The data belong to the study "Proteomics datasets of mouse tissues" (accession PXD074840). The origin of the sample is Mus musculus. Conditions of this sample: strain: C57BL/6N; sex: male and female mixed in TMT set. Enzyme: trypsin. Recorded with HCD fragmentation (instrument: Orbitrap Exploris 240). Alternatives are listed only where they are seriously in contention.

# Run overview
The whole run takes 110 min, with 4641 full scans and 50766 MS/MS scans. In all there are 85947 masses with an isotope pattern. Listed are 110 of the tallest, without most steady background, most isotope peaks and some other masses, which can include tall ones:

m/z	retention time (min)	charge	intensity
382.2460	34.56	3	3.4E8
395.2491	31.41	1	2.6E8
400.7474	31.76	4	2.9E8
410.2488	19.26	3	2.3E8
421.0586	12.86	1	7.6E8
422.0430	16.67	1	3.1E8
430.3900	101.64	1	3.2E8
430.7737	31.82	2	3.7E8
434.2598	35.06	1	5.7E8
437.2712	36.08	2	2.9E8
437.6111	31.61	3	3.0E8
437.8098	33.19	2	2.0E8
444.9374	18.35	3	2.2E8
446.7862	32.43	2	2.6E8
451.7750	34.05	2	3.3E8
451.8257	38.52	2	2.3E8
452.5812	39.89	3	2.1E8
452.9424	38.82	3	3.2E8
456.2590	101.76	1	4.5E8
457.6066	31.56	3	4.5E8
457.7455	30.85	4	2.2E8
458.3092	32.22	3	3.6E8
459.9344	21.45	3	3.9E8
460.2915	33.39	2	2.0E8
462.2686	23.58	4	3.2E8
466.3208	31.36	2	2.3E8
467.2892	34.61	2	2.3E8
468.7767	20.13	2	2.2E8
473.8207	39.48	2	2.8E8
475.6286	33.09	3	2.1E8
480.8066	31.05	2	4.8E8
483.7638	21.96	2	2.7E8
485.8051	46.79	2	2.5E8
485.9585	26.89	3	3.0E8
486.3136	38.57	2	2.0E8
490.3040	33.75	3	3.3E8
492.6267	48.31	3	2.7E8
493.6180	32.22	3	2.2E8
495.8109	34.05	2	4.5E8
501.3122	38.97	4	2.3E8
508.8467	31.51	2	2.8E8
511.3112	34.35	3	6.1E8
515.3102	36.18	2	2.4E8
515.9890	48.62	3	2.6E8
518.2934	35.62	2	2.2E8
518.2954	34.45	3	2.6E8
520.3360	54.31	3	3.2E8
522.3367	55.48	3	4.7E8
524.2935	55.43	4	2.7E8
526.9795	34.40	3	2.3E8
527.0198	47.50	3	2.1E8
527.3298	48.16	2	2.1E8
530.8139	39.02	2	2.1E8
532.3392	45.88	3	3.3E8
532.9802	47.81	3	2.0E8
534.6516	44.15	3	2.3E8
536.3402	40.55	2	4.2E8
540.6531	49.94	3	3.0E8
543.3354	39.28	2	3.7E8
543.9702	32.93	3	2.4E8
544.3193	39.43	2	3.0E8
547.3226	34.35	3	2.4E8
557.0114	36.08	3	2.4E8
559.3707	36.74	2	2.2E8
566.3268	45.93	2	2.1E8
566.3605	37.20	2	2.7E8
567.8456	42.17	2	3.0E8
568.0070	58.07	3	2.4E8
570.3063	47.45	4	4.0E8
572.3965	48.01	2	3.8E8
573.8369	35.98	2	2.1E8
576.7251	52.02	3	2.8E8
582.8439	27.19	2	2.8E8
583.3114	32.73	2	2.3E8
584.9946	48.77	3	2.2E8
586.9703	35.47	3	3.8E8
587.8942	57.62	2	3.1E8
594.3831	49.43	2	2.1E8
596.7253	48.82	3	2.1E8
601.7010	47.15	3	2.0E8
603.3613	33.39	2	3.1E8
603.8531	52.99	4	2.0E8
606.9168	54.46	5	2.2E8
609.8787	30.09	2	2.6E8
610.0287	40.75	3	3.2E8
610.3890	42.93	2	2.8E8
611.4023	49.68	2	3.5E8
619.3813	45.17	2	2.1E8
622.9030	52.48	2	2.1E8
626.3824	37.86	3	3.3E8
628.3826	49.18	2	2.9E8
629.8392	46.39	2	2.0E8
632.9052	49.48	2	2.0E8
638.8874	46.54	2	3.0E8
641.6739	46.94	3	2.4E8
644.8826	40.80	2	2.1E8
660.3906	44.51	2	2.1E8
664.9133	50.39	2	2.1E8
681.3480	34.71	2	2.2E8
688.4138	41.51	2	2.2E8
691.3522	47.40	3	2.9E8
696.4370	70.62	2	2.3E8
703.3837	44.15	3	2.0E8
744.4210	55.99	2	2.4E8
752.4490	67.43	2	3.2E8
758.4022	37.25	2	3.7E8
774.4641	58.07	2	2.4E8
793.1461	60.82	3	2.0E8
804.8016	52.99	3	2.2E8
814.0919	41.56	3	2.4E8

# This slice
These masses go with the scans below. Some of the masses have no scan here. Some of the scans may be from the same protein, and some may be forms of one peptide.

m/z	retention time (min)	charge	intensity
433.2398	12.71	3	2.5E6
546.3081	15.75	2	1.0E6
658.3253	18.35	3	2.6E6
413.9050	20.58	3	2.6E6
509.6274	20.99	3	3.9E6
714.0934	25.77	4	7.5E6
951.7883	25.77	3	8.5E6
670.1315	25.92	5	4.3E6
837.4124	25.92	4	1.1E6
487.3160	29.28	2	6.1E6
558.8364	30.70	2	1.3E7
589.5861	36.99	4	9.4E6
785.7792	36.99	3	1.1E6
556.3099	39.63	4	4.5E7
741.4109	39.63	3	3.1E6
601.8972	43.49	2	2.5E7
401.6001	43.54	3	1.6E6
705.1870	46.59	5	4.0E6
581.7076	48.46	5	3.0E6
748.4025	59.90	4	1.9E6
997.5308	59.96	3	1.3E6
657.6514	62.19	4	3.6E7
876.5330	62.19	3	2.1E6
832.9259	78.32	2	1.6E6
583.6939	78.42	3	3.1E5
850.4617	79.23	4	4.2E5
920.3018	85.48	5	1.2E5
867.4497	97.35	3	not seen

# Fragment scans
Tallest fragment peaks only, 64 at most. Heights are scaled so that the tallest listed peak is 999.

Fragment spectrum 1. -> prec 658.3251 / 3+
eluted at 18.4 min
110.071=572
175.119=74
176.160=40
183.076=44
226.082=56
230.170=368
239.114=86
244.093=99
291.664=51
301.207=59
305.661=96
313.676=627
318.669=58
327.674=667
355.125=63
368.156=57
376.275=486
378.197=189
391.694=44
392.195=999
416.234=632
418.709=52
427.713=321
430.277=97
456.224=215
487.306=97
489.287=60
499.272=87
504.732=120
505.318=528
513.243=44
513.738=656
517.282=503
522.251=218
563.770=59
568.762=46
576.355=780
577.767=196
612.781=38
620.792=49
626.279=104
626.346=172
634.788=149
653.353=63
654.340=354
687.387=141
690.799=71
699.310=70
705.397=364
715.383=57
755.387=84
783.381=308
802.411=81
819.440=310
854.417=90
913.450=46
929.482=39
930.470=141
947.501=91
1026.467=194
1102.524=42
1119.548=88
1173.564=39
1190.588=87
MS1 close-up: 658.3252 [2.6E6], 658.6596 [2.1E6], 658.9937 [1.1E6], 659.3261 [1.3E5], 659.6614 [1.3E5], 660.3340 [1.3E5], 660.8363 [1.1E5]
Matched peaks: 376.275: y1 | 505.318: y2 | 576.355: y3 | 705.397: y4 | 819.440: y5 | 947.501: y6 | 1119.548: y8 | 1190.588: y9 | 301.207: b1 | 416.234: b2 | 517.282: b3 | 654.340: b4 | 327.674: b4^2 | 783.381: b5 | 392.195: b5^2 | 854.417: b6 | 427.713: b6^2 | 456.224: b7^2 | 1026.467: b8 | 513.738: b8^2 | 577.767: b9^2 | 634.788: b10^2 | 699.310: b11^2 | 487.306: y2-18 | 687.387: y4-18 | 802.411: y5-17 | 929.482: y6-18 | 930.470: y6-17 | 1102.524: y8-17 | 1173.564: y9-17 | 499.272: b3-18 | 318.669: b4-18^2 | 418.709: b6-18^2 | 504.732: b8-18^2 | 568.762: b9-18^2 | 626.279: b10-17^2 | 690.799: b11-17^2 | 489.287: a3 | 626.346: a4 | 755.387: a5 | 239.114: int(TH) | 244.093: int(DQ) | 368.156: int(THE) | 110.071: immonium H | 230.170: whole tag
ID: [TMT6plex]-ADTHEAGDQNEAEK[TMT6plex]
Est. probability: 99%

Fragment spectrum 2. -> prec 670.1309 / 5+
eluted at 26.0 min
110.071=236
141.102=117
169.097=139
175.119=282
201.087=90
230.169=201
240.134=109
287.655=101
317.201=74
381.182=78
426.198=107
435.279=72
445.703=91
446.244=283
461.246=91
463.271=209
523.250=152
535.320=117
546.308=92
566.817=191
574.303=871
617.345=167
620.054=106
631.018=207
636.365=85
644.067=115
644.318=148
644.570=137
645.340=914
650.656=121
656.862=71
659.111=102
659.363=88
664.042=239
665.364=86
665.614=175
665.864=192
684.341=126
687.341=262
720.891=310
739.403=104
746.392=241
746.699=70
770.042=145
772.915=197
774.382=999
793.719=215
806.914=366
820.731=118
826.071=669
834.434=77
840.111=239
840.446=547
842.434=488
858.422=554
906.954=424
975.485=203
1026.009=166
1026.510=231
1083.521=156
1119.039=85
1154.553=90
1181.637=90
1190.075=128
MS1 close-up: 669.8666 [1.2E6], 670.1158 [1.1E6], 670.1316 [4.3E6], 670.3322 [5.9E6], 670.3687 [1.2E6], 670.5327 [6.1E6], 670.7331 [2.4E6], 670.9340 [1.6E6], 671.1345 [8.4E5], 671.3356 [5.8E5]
Matched peaks: 175.119: y1 | 435.279: y5^2 | 535.320: y7^2 | 656.862: y9^2 | 720.891: y10^2 | 806.914: y12^2 | 842.434: y13^2 | 906.954: y14^2 | 975.485: y15^2 | 650.656: y15^3 | 1026.009: y16^2 | 684.341: y16^3 | 1083.521: y17^2 | 1119.039: y18^2 | 1154.553: y19^2 | 770.042: y19^3 | 1190.075: y20^2 | 793.719: y20^3 | 826.071: y21^3 | 858.422: y22^3 | 317.201: b1 | 446.244: b2 | 574.303: b3 | 645.340: b4 | 774.382: b5 | 1181.637: y8-17 | 546.308: a3 | 617.345: a4 | 746.392: a5 | 141.102: int(PA-28) | 169.097: int(PA) | 201.087: int(AE) | 240.134: int(PAA) | 426.198: int(QAEP) | 523.250: int(PPAAAD) | 110.071: immonium H | 230.169: whole tag | 1026.510: y16^2 iso1
ID: [TMT6plex]-SEQAEPPAAADTHEAGDQNEAEK[TMT6plex]SHLR
Est. probability: 99%

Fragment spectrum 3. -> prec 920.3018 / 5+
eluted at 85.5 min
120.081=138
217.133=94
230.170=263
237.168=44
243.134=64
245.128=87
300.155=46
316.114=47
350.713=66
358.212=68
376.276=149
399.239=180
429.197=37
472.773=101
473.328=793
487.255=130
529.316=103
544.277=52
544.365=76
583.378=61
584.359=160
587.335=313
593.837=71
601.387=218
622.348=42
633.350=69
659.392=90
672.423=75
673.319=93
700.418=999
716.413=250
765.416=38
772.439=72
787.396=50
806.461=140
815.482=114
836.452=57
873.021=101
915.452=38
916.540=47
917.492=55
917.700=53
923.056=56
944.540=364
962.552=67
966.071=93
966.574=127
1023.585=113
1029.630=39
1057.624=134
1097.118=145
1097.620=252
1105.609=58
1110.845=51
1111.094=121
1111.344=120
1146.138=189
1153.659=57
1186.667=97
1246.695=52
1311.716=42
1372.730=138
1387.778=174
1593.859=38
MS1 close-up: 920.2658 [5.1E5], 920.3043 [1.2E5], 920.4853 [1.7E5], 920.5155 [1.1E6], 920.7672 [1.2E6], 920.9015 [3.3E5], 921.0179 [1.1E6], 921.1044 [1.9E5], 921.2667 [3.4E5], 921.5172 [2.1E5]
Matched peaks: none made
ID: not identified

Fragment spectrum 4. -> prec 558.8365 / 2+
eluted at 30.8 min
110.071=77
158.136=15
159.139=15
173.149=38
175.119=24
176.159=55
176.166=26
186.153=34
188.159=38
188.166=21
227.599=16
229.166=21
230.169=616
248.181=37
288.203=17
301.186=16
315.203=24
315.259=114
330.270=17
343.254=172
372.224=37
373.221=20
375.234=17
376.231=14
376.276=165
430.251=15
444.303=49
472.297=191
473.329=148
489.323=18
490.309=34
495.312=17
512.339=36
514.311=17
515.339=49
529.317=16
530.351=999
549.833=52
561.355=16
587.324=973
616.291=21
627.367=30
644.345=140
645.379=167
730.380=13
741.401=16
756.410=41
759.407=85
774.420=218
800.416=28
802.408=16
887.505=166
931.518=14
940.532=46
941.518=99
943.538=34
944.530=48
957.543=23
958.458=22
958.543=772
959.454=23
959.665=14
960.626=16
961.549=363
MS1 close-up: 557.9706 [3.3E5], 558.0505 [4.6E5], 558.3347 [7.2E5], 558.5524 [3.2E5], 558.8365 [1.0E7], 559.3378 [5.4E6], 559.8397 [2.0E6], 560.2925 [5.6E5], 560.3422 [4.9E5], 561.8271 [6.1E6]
Matched peaks: none made
ID: no peptide assigned

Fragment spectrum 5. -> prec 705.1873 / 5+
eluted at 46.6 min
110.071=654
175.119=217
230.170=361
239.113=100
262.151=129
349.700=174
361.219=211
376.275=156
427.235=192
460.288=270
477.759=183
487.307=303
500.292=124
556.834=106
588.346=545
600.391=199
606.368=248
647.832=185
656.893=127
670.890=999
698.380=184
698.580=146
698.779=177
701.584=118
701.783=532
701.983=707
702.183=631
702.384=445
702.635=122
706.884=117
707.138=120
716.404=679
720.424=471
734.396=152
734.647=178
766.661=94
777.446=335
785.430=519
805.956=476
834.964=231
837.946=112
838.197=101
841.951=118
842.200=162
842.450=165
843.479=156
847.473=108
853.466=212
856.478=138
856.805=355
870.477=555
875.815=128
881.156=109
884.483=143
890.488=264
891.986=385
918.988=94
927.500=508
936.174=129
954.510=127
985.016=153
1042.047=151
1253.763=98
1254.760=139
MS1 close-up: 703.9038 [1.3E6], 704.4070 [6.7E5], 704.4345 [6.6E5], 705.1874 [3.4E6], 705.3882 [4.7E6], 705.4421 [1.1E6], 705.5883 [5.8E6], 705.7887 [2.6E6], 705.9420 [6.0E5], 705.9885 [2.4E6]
Matched peaks: 175.119: y1 | 262.151: y2 | 361.219: y3 | 460.288: y4 | 588.346: y5 | 716.404: y6 | 853.466: y7 | 427.235: y7^2 | 954.510: y8 | 477.759: y8^2 | 785.430: y11^2 | 834.964: y12^2 | 891.986: y13^2 | 985.016: y15^2 | 1042.047: y16^2 | 487.307: b3 | 600.391: b4 | 843.479: b7 | 500.292: b8^2 | 556.834: b9^2 | 606.368: b10^2 | 670.890: b11^2 | 720.424: b12^2 | 777.446: b13^2 | 805.956: b14^2 | 870.477: b15^2 | 927.500: b16^2 | 856.805: b20^3 | 890.488: b21^3 | 936.174: b22^3 | 349.700: y6-18^2 | 918.988: b16-17^2 | 701.584: precursor-18^5 | 701.783: precursor-17^5 | 239.113: int(TH) | 110.071: immonium H | 230.170: whole tag | 701.983: precursor-17^5 iso1 | 702.183: precursor-17^5 iso2 | 702.384: precursor-17^5 iso3
ID: [TMT6plex]-SGLLAGDRLVEVNGENVEK[TMT6plex]ETHQQVVSR
Est. probability: 99%

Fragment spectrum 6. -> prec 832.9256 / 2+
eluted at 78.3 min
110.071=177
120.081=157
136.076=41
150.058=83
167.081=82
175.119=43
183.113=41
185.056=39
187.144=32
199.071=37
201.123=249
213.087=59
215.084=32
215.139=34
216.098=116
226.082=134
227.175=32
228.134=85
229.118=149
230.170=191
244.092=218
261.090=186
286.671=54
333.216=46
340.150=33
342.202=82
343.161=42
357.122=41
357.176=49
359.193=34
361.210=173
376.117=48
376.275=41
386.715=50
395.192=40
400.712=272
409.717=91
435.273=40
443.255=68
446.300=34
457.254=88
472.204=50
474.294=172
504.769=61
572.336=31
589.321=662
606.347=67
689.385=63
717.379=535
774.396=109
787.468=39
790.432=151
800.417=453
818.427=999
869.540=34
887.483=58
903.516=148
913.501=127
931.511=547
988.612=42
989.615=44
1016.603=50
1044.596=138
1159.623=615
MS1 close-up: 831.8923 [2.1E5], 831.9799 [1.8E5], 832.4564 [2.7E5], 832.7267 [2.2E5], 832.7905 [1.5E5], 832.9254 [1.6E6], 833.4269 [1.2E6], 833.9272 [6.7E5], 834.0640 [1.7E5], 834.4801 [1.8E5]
Matched peaks: 150.058: y1 | 361.210: b1 | 474.294: b2 | 589.321: b3 | 717.379: b4 | 818.427: b5 | 931.511: b6 | 1044.596: b7 | 1159.623: b8 | 261.090: y2-18 | 376.117: y3-17 | 800.417: b5-18 | 913.501: b6-18 | 333.216: a1 | 446.300: a2 | 689.385: a4 | 790.432: a5 | 903.516: a6 | 1016.603: a7 | 187.144: int(TL-28) | 201.123: int(LD-28) | 215.139: int(TL) | 216.098: int(DQ-28) | 227.175: int(LL) | 228.134: int(LN) | 229.118: int(LD) | 244.092: int(DQ) | 342.202: int(LLD) | 343.161: int(DLN) | 357.176: int(LDQ) | 472.204: int(DLNE) | 230.170: whole tag
ID: [TMT6plex]-MLDQTLLDLNEM
Est. probability: 99%

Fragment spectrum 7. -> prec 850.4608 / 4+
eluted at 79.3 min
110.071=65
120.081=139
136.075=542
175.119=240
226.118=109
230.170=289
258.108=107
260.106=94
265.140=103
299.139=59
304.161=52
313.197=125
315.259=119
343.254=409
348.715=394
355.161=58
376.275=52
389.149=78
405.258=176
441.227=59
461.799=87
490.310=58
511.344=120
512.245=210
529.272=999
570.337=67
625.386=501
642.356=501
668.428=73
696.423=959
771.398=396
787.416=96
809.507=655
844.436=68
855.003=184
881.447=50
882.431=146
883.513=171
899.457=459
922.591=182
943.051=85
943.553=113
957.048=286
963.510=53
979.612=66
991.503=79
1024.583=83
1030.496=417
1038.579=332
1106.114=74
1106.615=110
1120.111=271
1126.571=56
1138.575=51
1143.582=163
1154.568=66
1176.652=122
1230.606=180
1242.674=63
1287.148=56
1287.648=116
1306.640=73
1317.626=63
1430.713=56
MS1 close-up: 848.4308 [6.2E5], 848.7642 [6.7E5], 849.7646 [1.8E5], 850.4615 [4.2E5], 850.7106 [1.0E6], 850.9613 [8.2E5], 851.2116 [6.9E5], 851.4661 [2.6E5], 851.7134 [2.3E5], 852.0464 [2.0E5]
Matched peaks: none made
ID: no confident match

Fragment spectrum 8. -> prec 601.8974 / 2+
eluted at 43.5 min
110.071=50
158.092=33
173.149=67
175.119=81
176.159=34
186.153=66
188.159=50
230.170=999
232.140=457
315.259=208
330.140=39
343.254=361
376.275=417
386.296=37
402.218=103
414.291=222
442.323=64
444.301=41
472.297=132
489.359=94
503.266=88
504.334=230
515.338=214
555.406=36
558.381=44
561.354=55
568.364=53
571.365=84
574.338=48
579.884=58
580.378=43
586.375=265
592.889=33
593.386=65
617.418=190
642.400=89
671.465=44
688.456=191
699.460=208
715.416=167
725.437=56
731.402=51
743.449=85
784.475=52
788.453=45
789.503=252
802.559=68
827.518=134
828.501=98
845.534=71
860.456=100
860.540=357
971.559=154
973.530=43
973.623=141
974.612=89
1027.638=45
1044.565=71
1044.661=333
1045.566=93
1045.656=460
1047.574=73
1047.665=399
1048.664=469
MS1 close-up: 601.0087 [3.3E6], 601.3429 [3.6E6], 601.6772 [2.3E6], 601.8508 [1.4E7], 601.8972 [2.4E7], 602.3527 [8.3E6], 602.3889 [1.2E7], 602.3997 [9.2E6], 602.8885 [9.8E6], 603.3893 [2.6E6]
Matched peaks: 376.275: y1 | 504.334: y2 | 617.418: y3 | 688.456: y4 | 789.503: y5 | 860.540: y6 | 343.254: b1 | 414.291: b2 | 515.338: b3 | 586.375: b4 | 699.460: b5 | 827.518: b6 | 568.364: b4-18 | 315.259: a1 | 386.296: a2 | 558.381: a4 | 671.465: a5 | 592.889: precursor-18^2 | 593.386: precursor-17^2 | 230.170: whole tag
ID: [TMT6plex]-LATALQK[TMT6plex]
Est. probability: 99%
Likely also present: [TMT6plex]-IEVATLDGR (2+, m/z 601.85): 175.119: y1 | 232.140: y2 | 472.297: b2 | 571.365: b3 | 642.400: b4 | 731.402: y7 | 743.449: b5 | 971.559: b7

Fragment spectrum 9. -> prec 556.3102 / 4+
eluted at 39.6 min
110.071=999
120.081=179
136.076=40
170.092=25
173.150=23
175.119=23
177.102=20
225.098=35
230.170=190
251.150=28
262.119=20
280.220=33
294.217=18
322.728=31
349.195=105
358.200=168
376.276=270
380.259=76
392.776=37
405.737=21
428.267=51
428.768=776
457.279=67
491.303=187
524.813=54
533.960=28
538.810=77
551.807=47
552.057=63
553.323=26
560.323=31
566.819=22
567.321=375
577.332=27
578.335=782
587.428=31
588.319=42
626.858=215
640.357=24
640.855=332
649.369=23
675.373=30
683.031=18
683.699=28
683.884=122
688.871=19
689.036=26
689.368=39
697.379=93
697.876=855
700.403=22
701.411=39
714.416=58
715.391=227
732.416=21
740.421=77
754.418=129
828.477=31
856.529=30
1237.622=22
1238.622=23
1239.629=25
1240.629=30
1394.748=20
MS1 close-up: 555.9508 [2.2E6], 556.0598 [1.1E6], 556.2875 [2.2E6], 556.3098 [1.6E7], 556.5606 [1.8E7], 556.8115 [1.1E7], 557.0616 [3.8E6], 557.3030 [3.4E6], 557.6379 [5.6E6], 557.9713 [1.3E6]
Matched peaks: 376.276: y1 | 491.303: y2 | 578.335: y3 | 715.391: y4 | 358.200: y4^2 | 828.477: y5 | 587.428: b1 | 294.217: b1^2 | 322.728: b2^2 | 856.529: b4 | 428.768: b4^2 | 457.279: b5^2 | 538.810: b6^2 | 567.321: b7^2 | 640.855: b8^2 | 1394.748: b9 | 697.876: b9^2 | 754.418: b10^2 | 560.323: y3-18 | 697.379: y4-18 | 349.195: y4-18^2 | 405.737: y5-18^2 | 688.871: b9-18^2 | 689.368: b9-17^2 | 551.807: precursor-18^4 | 552.057: precursor-17^4 | 225.098: int(HS) | 251.150: int(LH) | 262.119: int(FN) | 110.071: immonium H | 120.081: immonium F | 136.076: immonium Y | 230.170: whole tag
ID: [TMT6plex]-K[TMT6plex]GPN[Deamidated]GYGFNLHSDK[TMT6plex]
Est. probability: 98%

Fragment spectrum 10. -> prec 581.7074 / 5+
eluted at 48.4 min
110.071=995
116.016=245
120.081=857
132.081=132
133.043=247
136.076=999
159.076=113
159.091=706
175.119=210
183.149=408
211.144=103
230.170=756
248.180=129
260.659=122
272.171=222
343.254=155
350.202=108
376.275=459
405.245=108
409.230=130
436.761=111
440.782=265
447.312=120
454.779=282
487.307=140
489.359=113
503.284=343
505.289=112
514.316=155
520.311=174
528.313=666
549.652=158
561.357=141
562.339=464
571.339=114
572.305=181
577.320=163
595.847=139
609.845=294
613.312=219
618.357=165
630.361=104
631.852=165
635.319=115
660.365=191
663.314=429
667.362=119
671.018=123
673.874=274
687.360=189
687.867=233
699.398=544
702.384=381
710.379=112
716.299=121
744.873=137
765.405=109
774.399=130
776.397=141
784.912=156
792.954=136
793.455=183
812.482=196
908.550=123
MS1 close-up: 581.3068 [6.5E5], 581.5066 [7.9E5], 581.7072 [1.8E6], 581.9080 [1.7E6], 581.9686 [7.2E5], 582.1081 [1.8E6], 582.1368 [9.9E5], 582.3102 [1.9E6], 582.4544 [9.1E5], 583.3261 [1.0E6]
Matched peaks: 376.275: y1 | 562.339: y3 | 699.398: y4 | 350.202: y4^2 | 812.482: y5 | 577.320: y8^2 | 687.360: y10^2 | 744.873: y11^2 | 667.362: y14^3 | 710.379: y15^3 | 343.254: b1 | 503.284: b2 | 663.314: b3 | 776.397: b4 | 631.852: b6^2 | 660.365: b7^2 | 487.307: y2-18 | 635.319: a3 | 110.071: immonium H | 120.081: immonium F | 133.043: immonium C(cam) | 136.076: immonium Y | 230.170: whole tag | 687.867: y10^2 iso1
ID: [TMT6plex]-LC[Carbamidomethyl]C[Carbamidomethyl]LEK[TMT6plex]GPN[Deamidated]GYGFHLHGEK[TMT6plex]
Est. probability: 98%

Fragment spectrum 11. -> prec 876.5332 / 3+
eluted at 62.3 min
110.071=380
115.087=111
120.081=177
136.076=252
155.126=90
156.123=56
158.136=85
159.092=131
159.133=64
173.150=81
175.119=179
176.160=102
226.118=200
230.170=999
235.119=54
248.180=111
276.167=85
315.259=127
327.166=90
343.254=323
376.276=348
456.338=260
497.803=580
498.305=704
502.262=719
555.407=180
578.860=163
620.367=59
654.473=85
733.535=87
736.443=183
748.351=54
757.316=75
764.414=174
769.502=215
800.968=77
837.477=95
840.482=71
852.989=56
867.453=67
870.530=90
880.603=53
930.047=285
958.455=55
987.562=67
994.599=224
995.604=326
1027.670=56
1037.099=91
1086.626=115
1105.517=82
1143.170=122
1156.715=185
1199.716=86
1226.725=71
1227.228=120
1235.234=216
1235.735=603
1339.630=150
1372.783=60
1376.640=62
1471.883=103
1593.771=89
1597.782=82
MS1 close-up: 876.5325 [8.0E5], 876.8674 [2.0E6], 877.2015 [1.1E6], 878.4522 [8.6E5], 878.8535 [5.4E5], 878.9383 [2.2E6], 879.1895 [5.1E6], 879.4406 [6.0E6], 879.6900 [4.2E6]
Matched peaks: 376.276: y1 | 733.535: y2 | 880.603: y3 | 1027.670: y4 | 1156.715: y5 | 578.860: y5^2 | 1372.783: y7 | 930.047: y9^2 | 987.562: y10^2 | 1037.099: y11^2 | 1086.626: y12^2 | 1143.170: y13^2 | 343.254: b1 | 456.338: b2 | 555.407: b3 | 654.473: b4 | 769.502: b5 | 1471.883: b9 | 736.443: b9^2 | 800.968: b10^2 | 315.259: a1 | 870.530: precursor-18^3 | 120.081: immonium F | 230.170: whole tag
ID: [TMT6plex]-LLVVDK[TMT6plex]ETDEFFK[TMT6plex]K[TMT6plex]
Est. probability: 99%

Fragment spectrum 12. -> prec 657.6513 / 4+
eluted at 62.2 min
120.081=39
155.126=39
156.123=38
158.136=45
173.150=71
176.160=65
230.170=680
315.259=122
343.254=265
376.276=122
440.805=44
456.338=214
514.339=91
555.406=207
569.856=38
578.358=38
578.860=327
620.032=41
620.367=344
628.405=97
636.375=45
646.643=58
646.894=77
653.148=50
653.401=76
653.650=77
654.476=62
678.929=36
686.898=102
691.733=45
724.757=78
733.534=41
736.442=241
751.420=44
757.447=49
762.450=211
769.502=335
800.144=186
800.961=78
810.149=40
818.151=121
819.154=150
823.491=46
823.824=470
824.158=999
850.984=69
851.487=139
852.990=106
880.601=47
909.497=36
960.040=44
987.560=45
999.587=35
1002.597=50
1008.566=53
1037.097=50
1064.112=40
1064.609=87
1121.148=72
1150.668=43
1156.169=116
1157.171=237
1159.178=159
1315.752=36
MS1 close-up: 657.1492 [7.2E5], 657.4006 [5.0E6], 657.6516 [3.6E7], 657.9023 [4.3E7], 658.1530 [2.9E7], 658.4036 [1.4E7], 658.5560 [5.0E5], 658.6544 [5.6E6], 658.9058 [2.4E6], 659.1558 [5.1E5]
Same neutral mass as scan 11, in a different charge state and at about the same time. Recurring here: scan 11's b9^2, b10^2, y1, y2, y3, y5^2, y10^2 and y11^2.
Matched peaks: 376.276: y1 | 733.534: y2 | 880.601: y3 | 440.805: y3^2 | 514.339: y4^2 | 578.860: y5^2 | 636.375: y6^2 | 686.898: y7^2 | 751.420: y8^2 | 620.367: y9^3 | 987.560: y10^2 | 1037.097: y11^2 | 691.733: y11^3 | 724.757: y12^3 | 762.450: y13^3 | 343.254: b1 | 456.338: b2 | 555.406: b3 | 654.476: b4 | 769.502: b5 | 628.405: b7^2 | 678.929: b8^2 | 736.442: b9^2 | 800.961: b10^2 | 569.856: y5-18^2 | 315.259: a1 | 653.148: precursor-18^4 | 653.401: precursor-17^4 | 120.081: immonium F | 230.170: whole tag | 653.650: precursor-17^4 iso1
ID: [TMT6plex]-LLVVDK[TMT6plex]ETDEFFK[TMT6plex]K[TMT6plex]
Est. probability: 99%

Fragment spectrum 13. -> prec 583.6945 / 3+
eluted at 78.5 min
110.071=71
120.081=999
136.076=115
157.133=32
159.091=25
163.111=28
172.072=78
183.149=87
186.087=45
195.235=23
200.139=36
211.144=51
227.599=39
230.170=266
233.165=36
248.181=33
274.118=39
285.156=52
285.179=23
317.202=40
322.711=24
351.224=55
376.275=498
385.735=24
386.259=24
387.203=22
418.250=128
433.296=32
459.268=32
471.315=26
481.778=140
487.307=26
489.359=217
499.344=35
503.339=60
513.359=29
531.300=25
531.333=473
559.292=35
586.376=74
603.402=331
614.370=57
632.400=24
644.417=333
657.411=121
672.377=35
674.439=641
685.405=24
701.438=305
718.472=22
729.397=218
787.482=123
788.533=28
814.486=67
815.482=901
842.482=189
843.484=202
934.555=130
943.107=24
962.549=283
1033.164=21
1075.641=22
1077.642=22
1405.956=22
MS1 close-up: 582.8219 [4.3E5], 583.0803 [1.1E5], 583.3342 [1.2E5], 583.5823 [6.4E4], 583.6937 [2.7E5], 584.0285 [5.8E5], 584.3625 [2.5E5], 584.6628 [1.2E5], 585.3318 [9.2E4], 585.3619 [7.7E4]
Matched peaks: 376.275: y1 | 489.359: y2 | 603.402: y3 | 674.439: y4 | 317.202: b1 | 418.250: b2 | 531.333: b3 | 644.417: b4 | 701.438: b5 | 815.482: b6 | 962.549: b7 | 1075.641: b8 | 586.376: y3-17 | 657.411: y4-17 | 503.339: a3 | 787.482: a6 | 934.555: a7 | 172.072: int(GN) | 186.087: int(AN) | 285.156: int(IGN) | 120.081: immonium F | 230.170: whole tag
ID: [TMT6plex]-STIIGNFIANLK[TMT6plex]
Est. probability: 99%

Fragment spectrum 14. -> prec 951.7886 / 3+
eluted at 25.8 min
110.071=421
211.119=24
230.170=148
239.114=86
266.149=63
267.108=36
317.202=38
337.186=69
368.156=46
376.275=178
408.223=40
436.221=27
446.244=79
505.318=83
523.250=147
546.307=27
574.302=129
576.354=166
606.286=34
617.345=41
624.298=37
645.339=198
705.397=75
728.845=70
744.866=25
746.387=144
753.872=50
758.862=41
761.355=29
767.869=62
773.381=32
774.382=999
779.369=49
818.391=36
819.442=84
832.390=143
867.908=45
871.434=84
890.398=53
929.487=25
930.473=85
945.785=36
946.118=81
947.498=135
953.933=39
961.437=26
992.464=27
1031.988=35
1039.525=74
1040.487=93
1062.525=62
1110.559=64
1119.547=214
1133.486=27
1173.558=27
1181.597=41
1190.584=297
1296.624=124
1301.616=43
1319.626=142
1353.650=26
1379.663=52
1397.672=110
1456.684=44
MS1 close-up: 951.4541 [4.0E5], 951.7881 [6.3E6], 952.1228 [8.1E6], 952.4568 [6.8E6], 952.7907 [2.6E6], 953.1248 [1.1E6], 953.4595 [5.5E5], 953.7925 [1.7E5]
Compared with scan 2, this peptide measures about 493.27 Da lighter. Shared peaks include that scan's b1, b2, b3, b4 and b5. Moved by the same mass, divided by the ion's charge: that scan's y15^2 to 728.845 (y11^2 here), y16^2 to 779.369 (y12^2 here).
Matched peaks: 376.275: y1 | 505.318: y2 | 576.354: y3 | 705.397: y4 | 819.442: y5 | 947.498: y6 | 1062.525: y7 | 1119.547: y8 | 1190.584: y9 | 1319.626: y10 | 1456.684: y11 | 728.845: y11^2 | 779.369: y12^2 | 1040.487: y18^2 | 317.202: b1 | 446.244: b2 | 574.302: b3 | 645.339: b4 | 774.382: b5 | 871.434: b6 | 1039.525: b8 | 1110.559: b9 | 1181.597: b10 | 1296.624: b11 | 1397.672: b12 | 767.869: b13^2 | 832.390: b14^2 | 867.908: b15^2 | 953.933: b17^2 | 929.487: y6-18 | 930.473: y6-17 | 523.250: y7-17^2 | 1173.558: y9-17 | 1301.616: y10-18 | 1379.663: b12-18 | 758.862: b13-18^2 | 546.307: a3 | 617.345: a4 | 746.387: a5 | 945.785: precursor-18^3 | 946.118: precursor-17^3 | 211.119: int(TH-28) | 239.114: int(TH) | 266.149: int(PPA) | 267.108: int(HE) | 337.186: int(PPAA) | 368.156: int(THE) | 408.223: int(PPAAA) | 110.071: immonium H | 230.170: whole tag
ID: [TMT6plex]-SEQAEPPAAADTHEAGDQNEAEK[TMT6plex]
Est. probability: 99%

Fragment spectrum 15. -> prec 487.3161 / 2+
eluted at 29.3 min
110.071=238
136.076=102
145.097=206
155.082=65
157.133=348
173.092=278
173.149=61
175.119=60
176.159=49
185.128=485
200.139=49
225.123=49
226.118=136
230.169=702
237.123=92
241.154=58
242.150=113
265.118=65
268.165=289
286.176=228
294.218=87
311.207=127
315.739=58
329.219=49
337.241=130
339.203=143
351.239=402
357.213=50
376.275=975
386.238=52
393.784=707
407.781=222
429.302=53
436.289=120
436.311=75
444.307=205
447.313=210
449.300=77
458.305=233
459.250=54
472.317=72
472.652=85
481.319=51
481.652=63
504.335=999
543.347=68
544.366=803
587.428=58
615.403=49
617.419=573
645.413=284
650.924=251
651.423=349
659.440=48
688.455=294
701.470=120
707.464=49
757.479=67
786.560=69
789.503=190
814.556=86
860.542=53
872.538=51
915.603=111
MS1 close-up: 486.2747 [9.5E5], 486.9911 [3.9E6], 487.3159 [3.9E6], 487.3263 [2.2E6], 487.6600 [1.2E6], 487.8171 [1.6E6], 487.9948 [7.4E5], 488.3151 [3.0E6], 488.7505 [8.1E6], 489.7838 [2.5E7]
Compared with scan 8, the neutral mass is about 229.16 Da lighter. The peaks in common include that scan's y1, y2, y3, y4, y5 and y6. Moved by the same mass: that scan's b2 to 185.128, b3 to 286.176, b4 to 357.213.
Matched peaks: 376.275: y1 | 504.335: y2 | 617.419: y3 | 688.455: y4 | 789.503: y5 | 860.542: y6 | 185.128: b2 | 286.176: b3 | 357.213: b4 | 268.165: b3-18 | 339.203: b4-18 | 157.133: a2 | 329.219: a4 | 230.169: whole tag
ID: LATALQK[TMT6plex]
Est. probability: 98%

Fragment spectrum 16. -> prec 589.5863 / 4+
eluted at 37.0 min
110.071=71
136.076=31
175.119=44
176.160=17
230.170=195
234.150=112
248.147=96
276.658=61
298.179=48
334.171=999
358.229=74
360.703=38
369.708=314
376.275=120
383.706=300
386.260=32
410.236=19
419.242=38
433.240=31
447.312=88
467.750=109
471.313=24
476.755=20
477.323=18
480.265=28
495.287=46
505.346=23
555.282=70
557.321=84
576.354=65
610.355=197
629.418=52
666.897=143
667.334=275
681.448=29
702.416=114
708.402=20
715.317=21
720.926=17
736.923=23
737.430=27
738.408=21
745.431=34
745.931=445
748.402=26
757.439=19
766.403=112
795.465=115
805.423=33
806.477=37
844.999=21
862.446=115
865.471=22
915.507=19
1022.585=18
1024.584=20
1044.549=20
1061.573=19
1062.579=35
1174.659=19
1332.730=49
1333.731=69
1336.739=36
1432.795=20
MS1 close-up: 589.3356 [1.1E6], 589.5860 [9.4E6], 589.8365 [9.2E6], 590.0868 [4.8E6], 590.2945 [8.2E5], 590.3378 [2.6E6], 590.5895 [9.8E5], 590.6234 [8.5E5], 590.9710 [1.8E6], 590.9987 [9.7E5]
Matched peaks: 376.275: y1 | 447.312: y2 | 576.354: y3 | 748.402: y5 | 805.423: y6 | 862.446: y7 | 610.355: y8^2 | 666.897: y9^2 | 702.416: y10^2 | 745.931: y11^2 | 795.465: y12^2 | 844.999: y13^2 | 358.229: b1 | 495.287: b2 | 248.147: b2^2 | 276.658: b3^2 | 667.334: b4 | 334.171: b4^2 | 766.403: b5 | 383.706: b5^2 | 865.471: b6 | 433.240: b6^2 | 476.755: b7^2 | 736.923: y11-18^2 | 467.750: b7-18^2 | 738.408: a5 | 629.418: int(SAIK[TMT6plex]) | 110.071: immonium H | 230.170: whole tag | 737.430: y11-18^2 iso1
ID: [TMT6plex]-QHGDVVSAIK[TMT6plex]GGGDEAK[TMT6plex]
Est. probability: 99%

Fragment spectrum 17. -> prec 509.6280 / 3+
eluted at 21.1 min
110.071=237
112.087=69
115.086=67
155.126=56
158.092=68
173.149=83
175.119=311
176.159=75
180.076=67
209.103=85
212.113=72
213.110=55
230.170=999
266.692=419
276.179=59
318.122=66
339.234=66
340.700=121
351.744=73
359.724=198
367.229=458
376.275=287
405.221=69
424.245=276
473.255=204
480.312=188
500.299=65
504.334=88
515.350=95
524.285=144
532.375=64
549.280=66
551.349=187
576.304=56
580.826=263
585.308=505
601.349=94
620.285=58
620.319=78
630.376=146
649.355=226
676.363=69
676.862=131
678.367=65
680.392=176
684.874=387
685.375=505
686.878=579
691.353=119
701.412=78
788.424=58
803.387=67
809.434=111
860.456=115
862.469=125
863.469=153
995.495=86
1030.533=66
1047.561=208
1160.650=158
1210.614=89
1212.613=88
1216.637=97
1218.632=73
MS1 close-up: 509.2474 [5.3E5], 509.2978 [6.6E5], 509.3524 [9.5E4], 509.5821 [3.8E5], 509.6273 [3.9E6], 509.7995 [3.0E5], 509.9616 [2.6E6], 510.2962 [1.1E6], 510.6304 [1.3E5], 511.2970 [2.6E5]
Matched peaks: 376.275: y1 | 532.375: y2 | 266.692: y2^2 | 359.724: y4^2 | 424.245: y5^2 | 1047.561: y7 | 524.285: y7^2 | 1160.650: y8 | 580.826: y8^2 | 367.229: b1 | 480.312: b2 | 551.349: b3 | 276.179: b3^2 | 680.392: b4 | 340.700: b4^2 | 809.434: b5 | 405.221: b5^2 | 995.495: b7 | 576.304: b8^2 | 515.350: y2-17 | 630.376: y3-17 | 701.412: y4-17 | 1030.533: y7-17 | 339.234: a1 | 110.071: immonium H | 112.087: immonium R-17 | 230.170: whole tag
ID: [TMT6plex]-HIAEEADRK[TMT6plex]
Est. probability: 99%

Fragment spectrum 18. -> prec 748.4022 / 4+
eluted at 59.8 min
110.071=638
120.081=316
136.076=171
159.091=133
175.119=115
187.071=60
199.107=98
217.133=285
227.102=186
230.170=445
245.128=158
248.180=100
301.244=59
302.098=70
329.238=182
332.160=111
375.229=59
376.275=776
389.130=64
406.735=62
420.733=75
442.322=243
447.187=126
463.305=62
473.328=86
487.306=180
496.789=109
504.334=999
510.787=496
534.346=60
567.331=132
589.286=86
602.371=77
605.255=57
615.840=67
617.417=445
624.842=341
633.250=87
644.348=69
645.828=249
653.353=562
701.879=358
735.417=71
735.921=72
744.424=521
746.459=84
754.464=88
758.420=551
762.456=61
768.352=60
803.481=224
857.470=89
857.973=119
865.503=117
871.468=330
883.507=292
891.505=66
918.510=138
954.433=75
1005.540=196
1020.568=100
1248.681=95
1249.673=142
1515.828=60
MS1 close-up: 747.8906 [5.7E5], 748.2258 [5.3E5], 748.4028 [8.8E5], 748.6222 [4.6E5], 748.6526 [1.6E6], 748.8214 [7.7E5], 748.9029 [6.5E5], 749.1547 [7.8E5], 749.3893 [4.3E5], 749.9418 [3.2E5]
Matched peaks: 376.275: y1 | 504.334: y2 | 617.417: y3 | 746.459: y4 | 803.481: y5 | 918.510: y6 | 1005.540: y7 | 329.238: b1 | 442.322: b2 | 754.464: b5 | 883.507: b6 | 1020.568: b7 | 510.787: b7^2 | 567.331: b8^2 | 1248.681: b9 | 624.842: b9^2 | 653.353: b10^2 | 701.879: b11^2 | 1515.828: b12 | 758.420: b12^2 | 871.468: b14^2 | 487.306: y2-17 | 865.503: b6-18 | 615.840: b9-18^2 | 644.348: b10-18^2 | 301.244: a1 | 187.071: int(GE) | 199.107: int(PE-28) | 217.133: int(PF-28) | 227.102: int(PE) | 245.128: int(PF) | 302.098: int(N[Deamidated]GE) | 332.160: int(PFS) | 389.130: int(SN[Deamidated]GE) | 447.187: int(PFSN[Deamidated]) | 633.250: int(PFSN[Deamidated]GE) | 110.071: immonium H | 120.081: immonium F | 230.170: whole tag | 1249.673: b9 iso1
ID: [TMT6plex]-VIPSQEHLDGPLPEPFSN[Deamidated]GEIQK[TMT6plex]
Est. probability: 99%

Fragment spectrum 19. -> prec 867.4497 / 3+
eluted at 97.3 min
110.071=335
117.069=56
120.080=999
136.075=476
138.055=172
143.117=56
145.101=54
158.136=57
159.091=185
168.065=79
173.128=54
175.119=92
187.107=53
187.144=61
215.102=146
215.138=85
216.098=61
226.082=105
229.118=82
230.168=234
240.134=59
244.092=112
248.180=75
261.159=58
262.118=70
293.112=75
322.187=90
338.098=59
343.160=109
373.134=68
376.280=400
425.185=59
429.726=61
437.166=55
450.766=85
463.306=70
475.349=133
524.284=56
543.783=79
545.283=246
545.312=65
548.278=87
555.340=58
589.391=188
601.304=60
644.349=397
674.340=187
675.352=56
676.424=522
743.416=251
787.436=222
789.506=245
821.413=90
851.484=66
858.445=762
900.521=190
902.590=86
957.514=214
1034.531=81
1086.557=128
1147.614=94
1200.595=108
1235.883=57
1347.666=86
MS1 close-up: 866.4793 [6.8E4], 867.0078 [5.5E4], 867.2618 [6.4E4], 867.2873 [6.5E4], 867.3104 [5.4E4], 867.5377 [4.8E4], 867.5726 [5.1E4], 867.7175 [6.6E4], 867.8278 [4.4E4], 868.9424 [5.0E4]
Matched peaks: none made
ID: unidentified

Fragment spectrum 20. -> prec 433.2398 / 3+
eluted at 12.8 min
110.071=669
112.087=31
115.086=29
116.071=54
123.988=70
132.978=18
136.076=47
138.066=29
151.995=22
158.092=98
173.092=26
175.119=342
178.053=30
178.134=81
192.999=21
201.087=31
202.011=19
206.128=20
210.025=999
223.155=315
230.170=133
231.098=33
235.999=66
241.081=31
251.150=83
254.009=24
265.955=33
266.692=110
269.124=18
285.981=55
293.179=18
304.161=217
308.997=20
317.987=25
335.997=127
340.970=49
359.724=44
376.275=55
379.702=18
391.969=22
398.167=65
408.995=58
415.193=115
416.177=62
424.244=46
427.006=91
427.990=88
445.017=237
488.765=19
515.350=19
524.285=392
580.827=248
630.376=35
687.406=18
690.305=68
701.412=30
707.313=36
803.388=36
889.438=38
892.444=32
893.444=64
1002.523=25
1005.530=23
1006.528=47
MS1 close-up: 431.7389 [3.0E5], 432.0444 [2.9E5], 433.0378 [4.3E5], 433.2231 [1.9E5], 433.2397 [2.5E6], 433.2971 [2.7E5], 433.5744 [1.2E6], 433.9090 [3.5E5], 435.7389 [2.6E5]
Relative to scan 17, the neutral mass is about 229.16 Da lighter. Shared peaks include scan 17's y1, y2^2, y4^2, y5^2, y7^2 and y8^2. Shifted by that mass: that scan's b2 to 251.150.
Matched peaks: 376.275: y1 | 266.692: y2^2 | 359.724: y4^2 | 424.244: y5^2 | 488.765: y6^2 | 524.285: y7^2 | 580.827: y8^2 | 251.150: b2 | 515.350: y2-17 | 630.376: y3-17 | 701.412: y4-17 | 223.155: a2 | 110.071: immonium H | 112.087: immonium R-17 | 230.170: whole tag
ID: HIAEEADRK[TMT6plex]
Est. probability: 99%

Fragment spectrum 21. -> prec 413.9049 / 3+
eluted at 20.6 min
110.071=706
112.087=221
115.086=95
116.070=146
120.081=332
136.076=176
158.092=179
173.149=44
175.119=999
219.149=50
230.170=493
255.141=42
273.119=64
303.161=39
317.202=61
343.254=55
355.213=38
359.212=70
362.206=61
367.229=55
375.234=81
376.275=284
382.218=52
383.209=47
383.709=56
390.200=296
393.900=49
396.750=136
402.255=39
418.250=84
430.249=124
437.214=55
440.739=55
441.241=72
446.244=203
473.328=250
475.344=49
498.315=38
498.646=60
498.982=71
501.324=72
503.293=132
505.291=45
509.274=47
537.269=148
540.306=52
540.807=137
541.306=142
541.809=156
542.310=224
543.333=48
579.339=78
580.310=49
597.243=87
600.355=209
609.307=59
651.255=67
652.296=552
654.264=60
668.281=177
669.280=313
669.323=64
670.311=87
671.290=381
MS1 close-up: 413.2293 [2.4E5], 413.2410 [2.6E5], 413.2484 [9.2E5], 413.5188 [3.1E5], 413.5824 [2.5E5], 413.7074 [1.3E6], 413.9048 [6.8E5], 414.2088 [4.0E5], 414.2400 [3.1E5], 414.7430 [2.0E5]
Matched peaks: 175.119: y1 | 375.234: y3 | 503.293: y4 | 359.212: b1 | 430.249: b2 | 543.333: b3 | 600.355: b4 | 158.092: y1-17 | 402.255: a2 | 110.071: immonium H | 112.087: immonium R-17 | 230.170: whole tag
ID: [TMT6plex]-EALGHQVTR
Est. probability: 99%

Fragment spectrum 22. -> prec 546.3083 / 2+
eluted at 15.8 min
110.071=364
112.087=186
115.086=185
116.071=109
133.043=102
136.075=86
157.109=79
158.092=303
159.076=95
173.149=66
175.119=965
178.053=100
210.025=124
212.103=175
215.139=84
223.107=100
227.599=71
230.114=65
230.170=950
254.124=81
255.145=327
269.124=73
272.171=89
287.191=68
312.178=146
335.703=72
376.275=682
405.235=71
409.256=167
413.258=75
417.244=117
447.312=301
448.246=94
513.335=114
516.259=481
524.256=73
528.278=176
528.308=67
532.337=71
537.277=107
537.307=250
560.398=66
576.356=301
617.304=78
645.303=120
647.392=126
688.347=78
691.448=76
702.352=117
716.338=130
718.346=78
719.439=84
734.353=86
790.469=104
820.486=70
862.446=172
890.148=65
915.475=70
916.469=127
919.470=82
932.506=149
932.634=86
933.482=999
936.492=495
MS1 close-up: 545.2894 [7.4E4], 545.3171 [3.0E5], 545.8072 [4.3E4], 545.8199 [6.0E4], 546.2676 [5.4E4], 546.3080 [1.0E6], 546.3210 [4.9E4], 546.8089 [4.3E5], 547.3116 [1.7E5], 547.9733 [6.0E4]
Compared with scan 16, the neutral mass is about 1263.71 Da lighter. Recurring here: scan 16's y1, y2 and y3.
Matched peaks: 376.275: y1 | 447.312: y2 | 576.356: y3 | 287.191: b1 | 516.259: b4 | 645.303: b5 | 716.338: b6 | 617.304: a5 | 688.347: a6 | 537.307: precursor-18^2 | 230.170: whole tag
ID: [TMT6plex]-GGGDEAK[TMT6plex]
Est. probability: 95%

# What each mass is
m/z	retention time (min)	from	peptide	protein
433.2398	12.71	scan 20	HIAEEADRK[TMT6plex]	Tpm3 (or a close relative)
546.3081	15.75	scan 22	[TMT6plex]-GGGDEAK[TMT6plex]	Nherf1
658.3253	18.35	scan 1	[TMT6plex]-ADTHEAGDQNEAEK[TMT6plex]	Nherf1
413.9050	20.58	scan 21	[TMT6plex]-EALGHQVTR	Rars2
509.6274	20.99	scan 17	[TMT6plex]-HIAEEADRK[TMT6plex]	Tpm3 (or a close relative)
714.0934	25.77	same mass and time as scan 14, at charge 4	[TMT6plex]-SEQAEPPAAADTHEAGDQNEAEK[TMT6plex]	Nherf1
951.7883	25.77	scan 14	[TMT6plex]-SEQAEPPAAADTHEAGDQNEAEK[TMT6plex]	Nherf1
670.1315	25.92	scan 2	[TMT6plex]-SEQAEPPAAADTHEAGDQNEAEK[TMT6plex]SHLR	Nherf1
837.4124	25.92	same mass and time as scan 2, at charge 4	[TMT6plex]-SEQAEPPAAADTHEAGDQNEAEK[TMT6plex]SHLR	Nherf1
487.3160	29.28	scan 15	LATALQK[TMT6plex]	Tpm3 (or a close relative)
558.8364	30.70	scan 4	unassigned	-
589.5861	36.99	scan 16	[TMT6plex]-QHGDVVSAIK[TMT6plex]GGGDEAK[TMT6plex]	Nherf1
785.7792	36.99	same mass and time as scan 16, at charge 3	[TMT6plex]-QHGDVVSAIK[TMT6plex]GGGDEAK[TMT6plex]	Nherf1
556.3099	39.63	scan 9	[TMT6plex]-K[TMT6plex]GPN[Deamidated]GYGFNLHSDK[TMT6plex]	Nherf1
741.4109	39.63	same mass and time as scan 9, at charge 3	[TMT6plex]-K[TMT6plex]GPN[Deamidated]GYGFNLHSDK[TMT6plex]	Nherf1
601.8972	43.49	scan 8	[TMT6plex]-LATALQK[TMT6plex]	Tpm3 (or a close relative)
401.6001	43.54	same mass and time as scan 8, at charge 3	[TMT6plex]-LATALQK[TMT6plex]	Tpm3 (or a close relative)
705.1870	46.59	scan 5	[TMT6plex]-SGLLAGDRLVEVNGENVEK[TMT6plex]ETHQQVVSR	Nherf1
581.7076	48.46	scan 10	[TMT6plex]-LC[Carbamidomethyl]C[Carbamidomethyl]LEK[TMT6plex]GPN[Deamidated]GYGFHLHGEK[TMT6plex]	Nherf1
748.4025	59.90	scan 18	[TMT6plex]-VIPSQEHLDGPLPEPFSN[Deamidated]GEIQK[TMT6plex]	Nherf1
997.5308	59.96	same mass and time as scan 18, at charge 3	[TMT6plex]-VIPSQEHLDGPLPEPFSN[Deamidated]GEIQK[TMT6plex]	Nherf1
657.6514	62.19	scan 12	[TMT6plex]-LLVVDK[TMT6plex]ETDEFFK[TMT6plex]K[TMT6plex]	Nherf1
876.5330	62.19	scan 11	[TMT6plex]-LLVVDK[TMT6plex]ETDEFFK[TMT6plex]K[TMT6plex]	Nherf1
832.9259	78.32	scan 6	[TMT6plex]-MLDQTLLDLNEM	Tpm3 (or a close relative)
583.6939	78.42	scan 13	[TMT6plex]-STIIGNFIANLK[TMT6plex]	Rars2
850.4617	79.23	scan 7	unassigned	-
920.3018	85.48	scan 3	unassigned	-
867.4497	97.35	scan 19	unassigned	-

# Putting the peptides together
- Scans 1, 2, 5, 9, 10, 11, 12, 14, 16, 18 and 22: 10 peptides of Na(+)/H(+) exchange regulatory cofactor NHE-RF1 (Nherf1, P70441). These scans cover residues 14-32, 51-78, 117-143, 154-167, 206-236 and 239-261 of its 355 residues.
- Scans 6, 8, 15, 17 and 20: 3 peptides of Isoform 2 of Tropomyosin alpha-3 chain (Tpm3, P21107-2). These scans cover residues 70-76, 117-125 and 237-248 of its 248 residues. Each could also come from a close relative.
- Scans 13 and 21: 2 peptides of Probable arginine--tRNA ligase, mitochondrial (Rars2, Q3U186). These scans cover residues 147-167 of its 578 residues.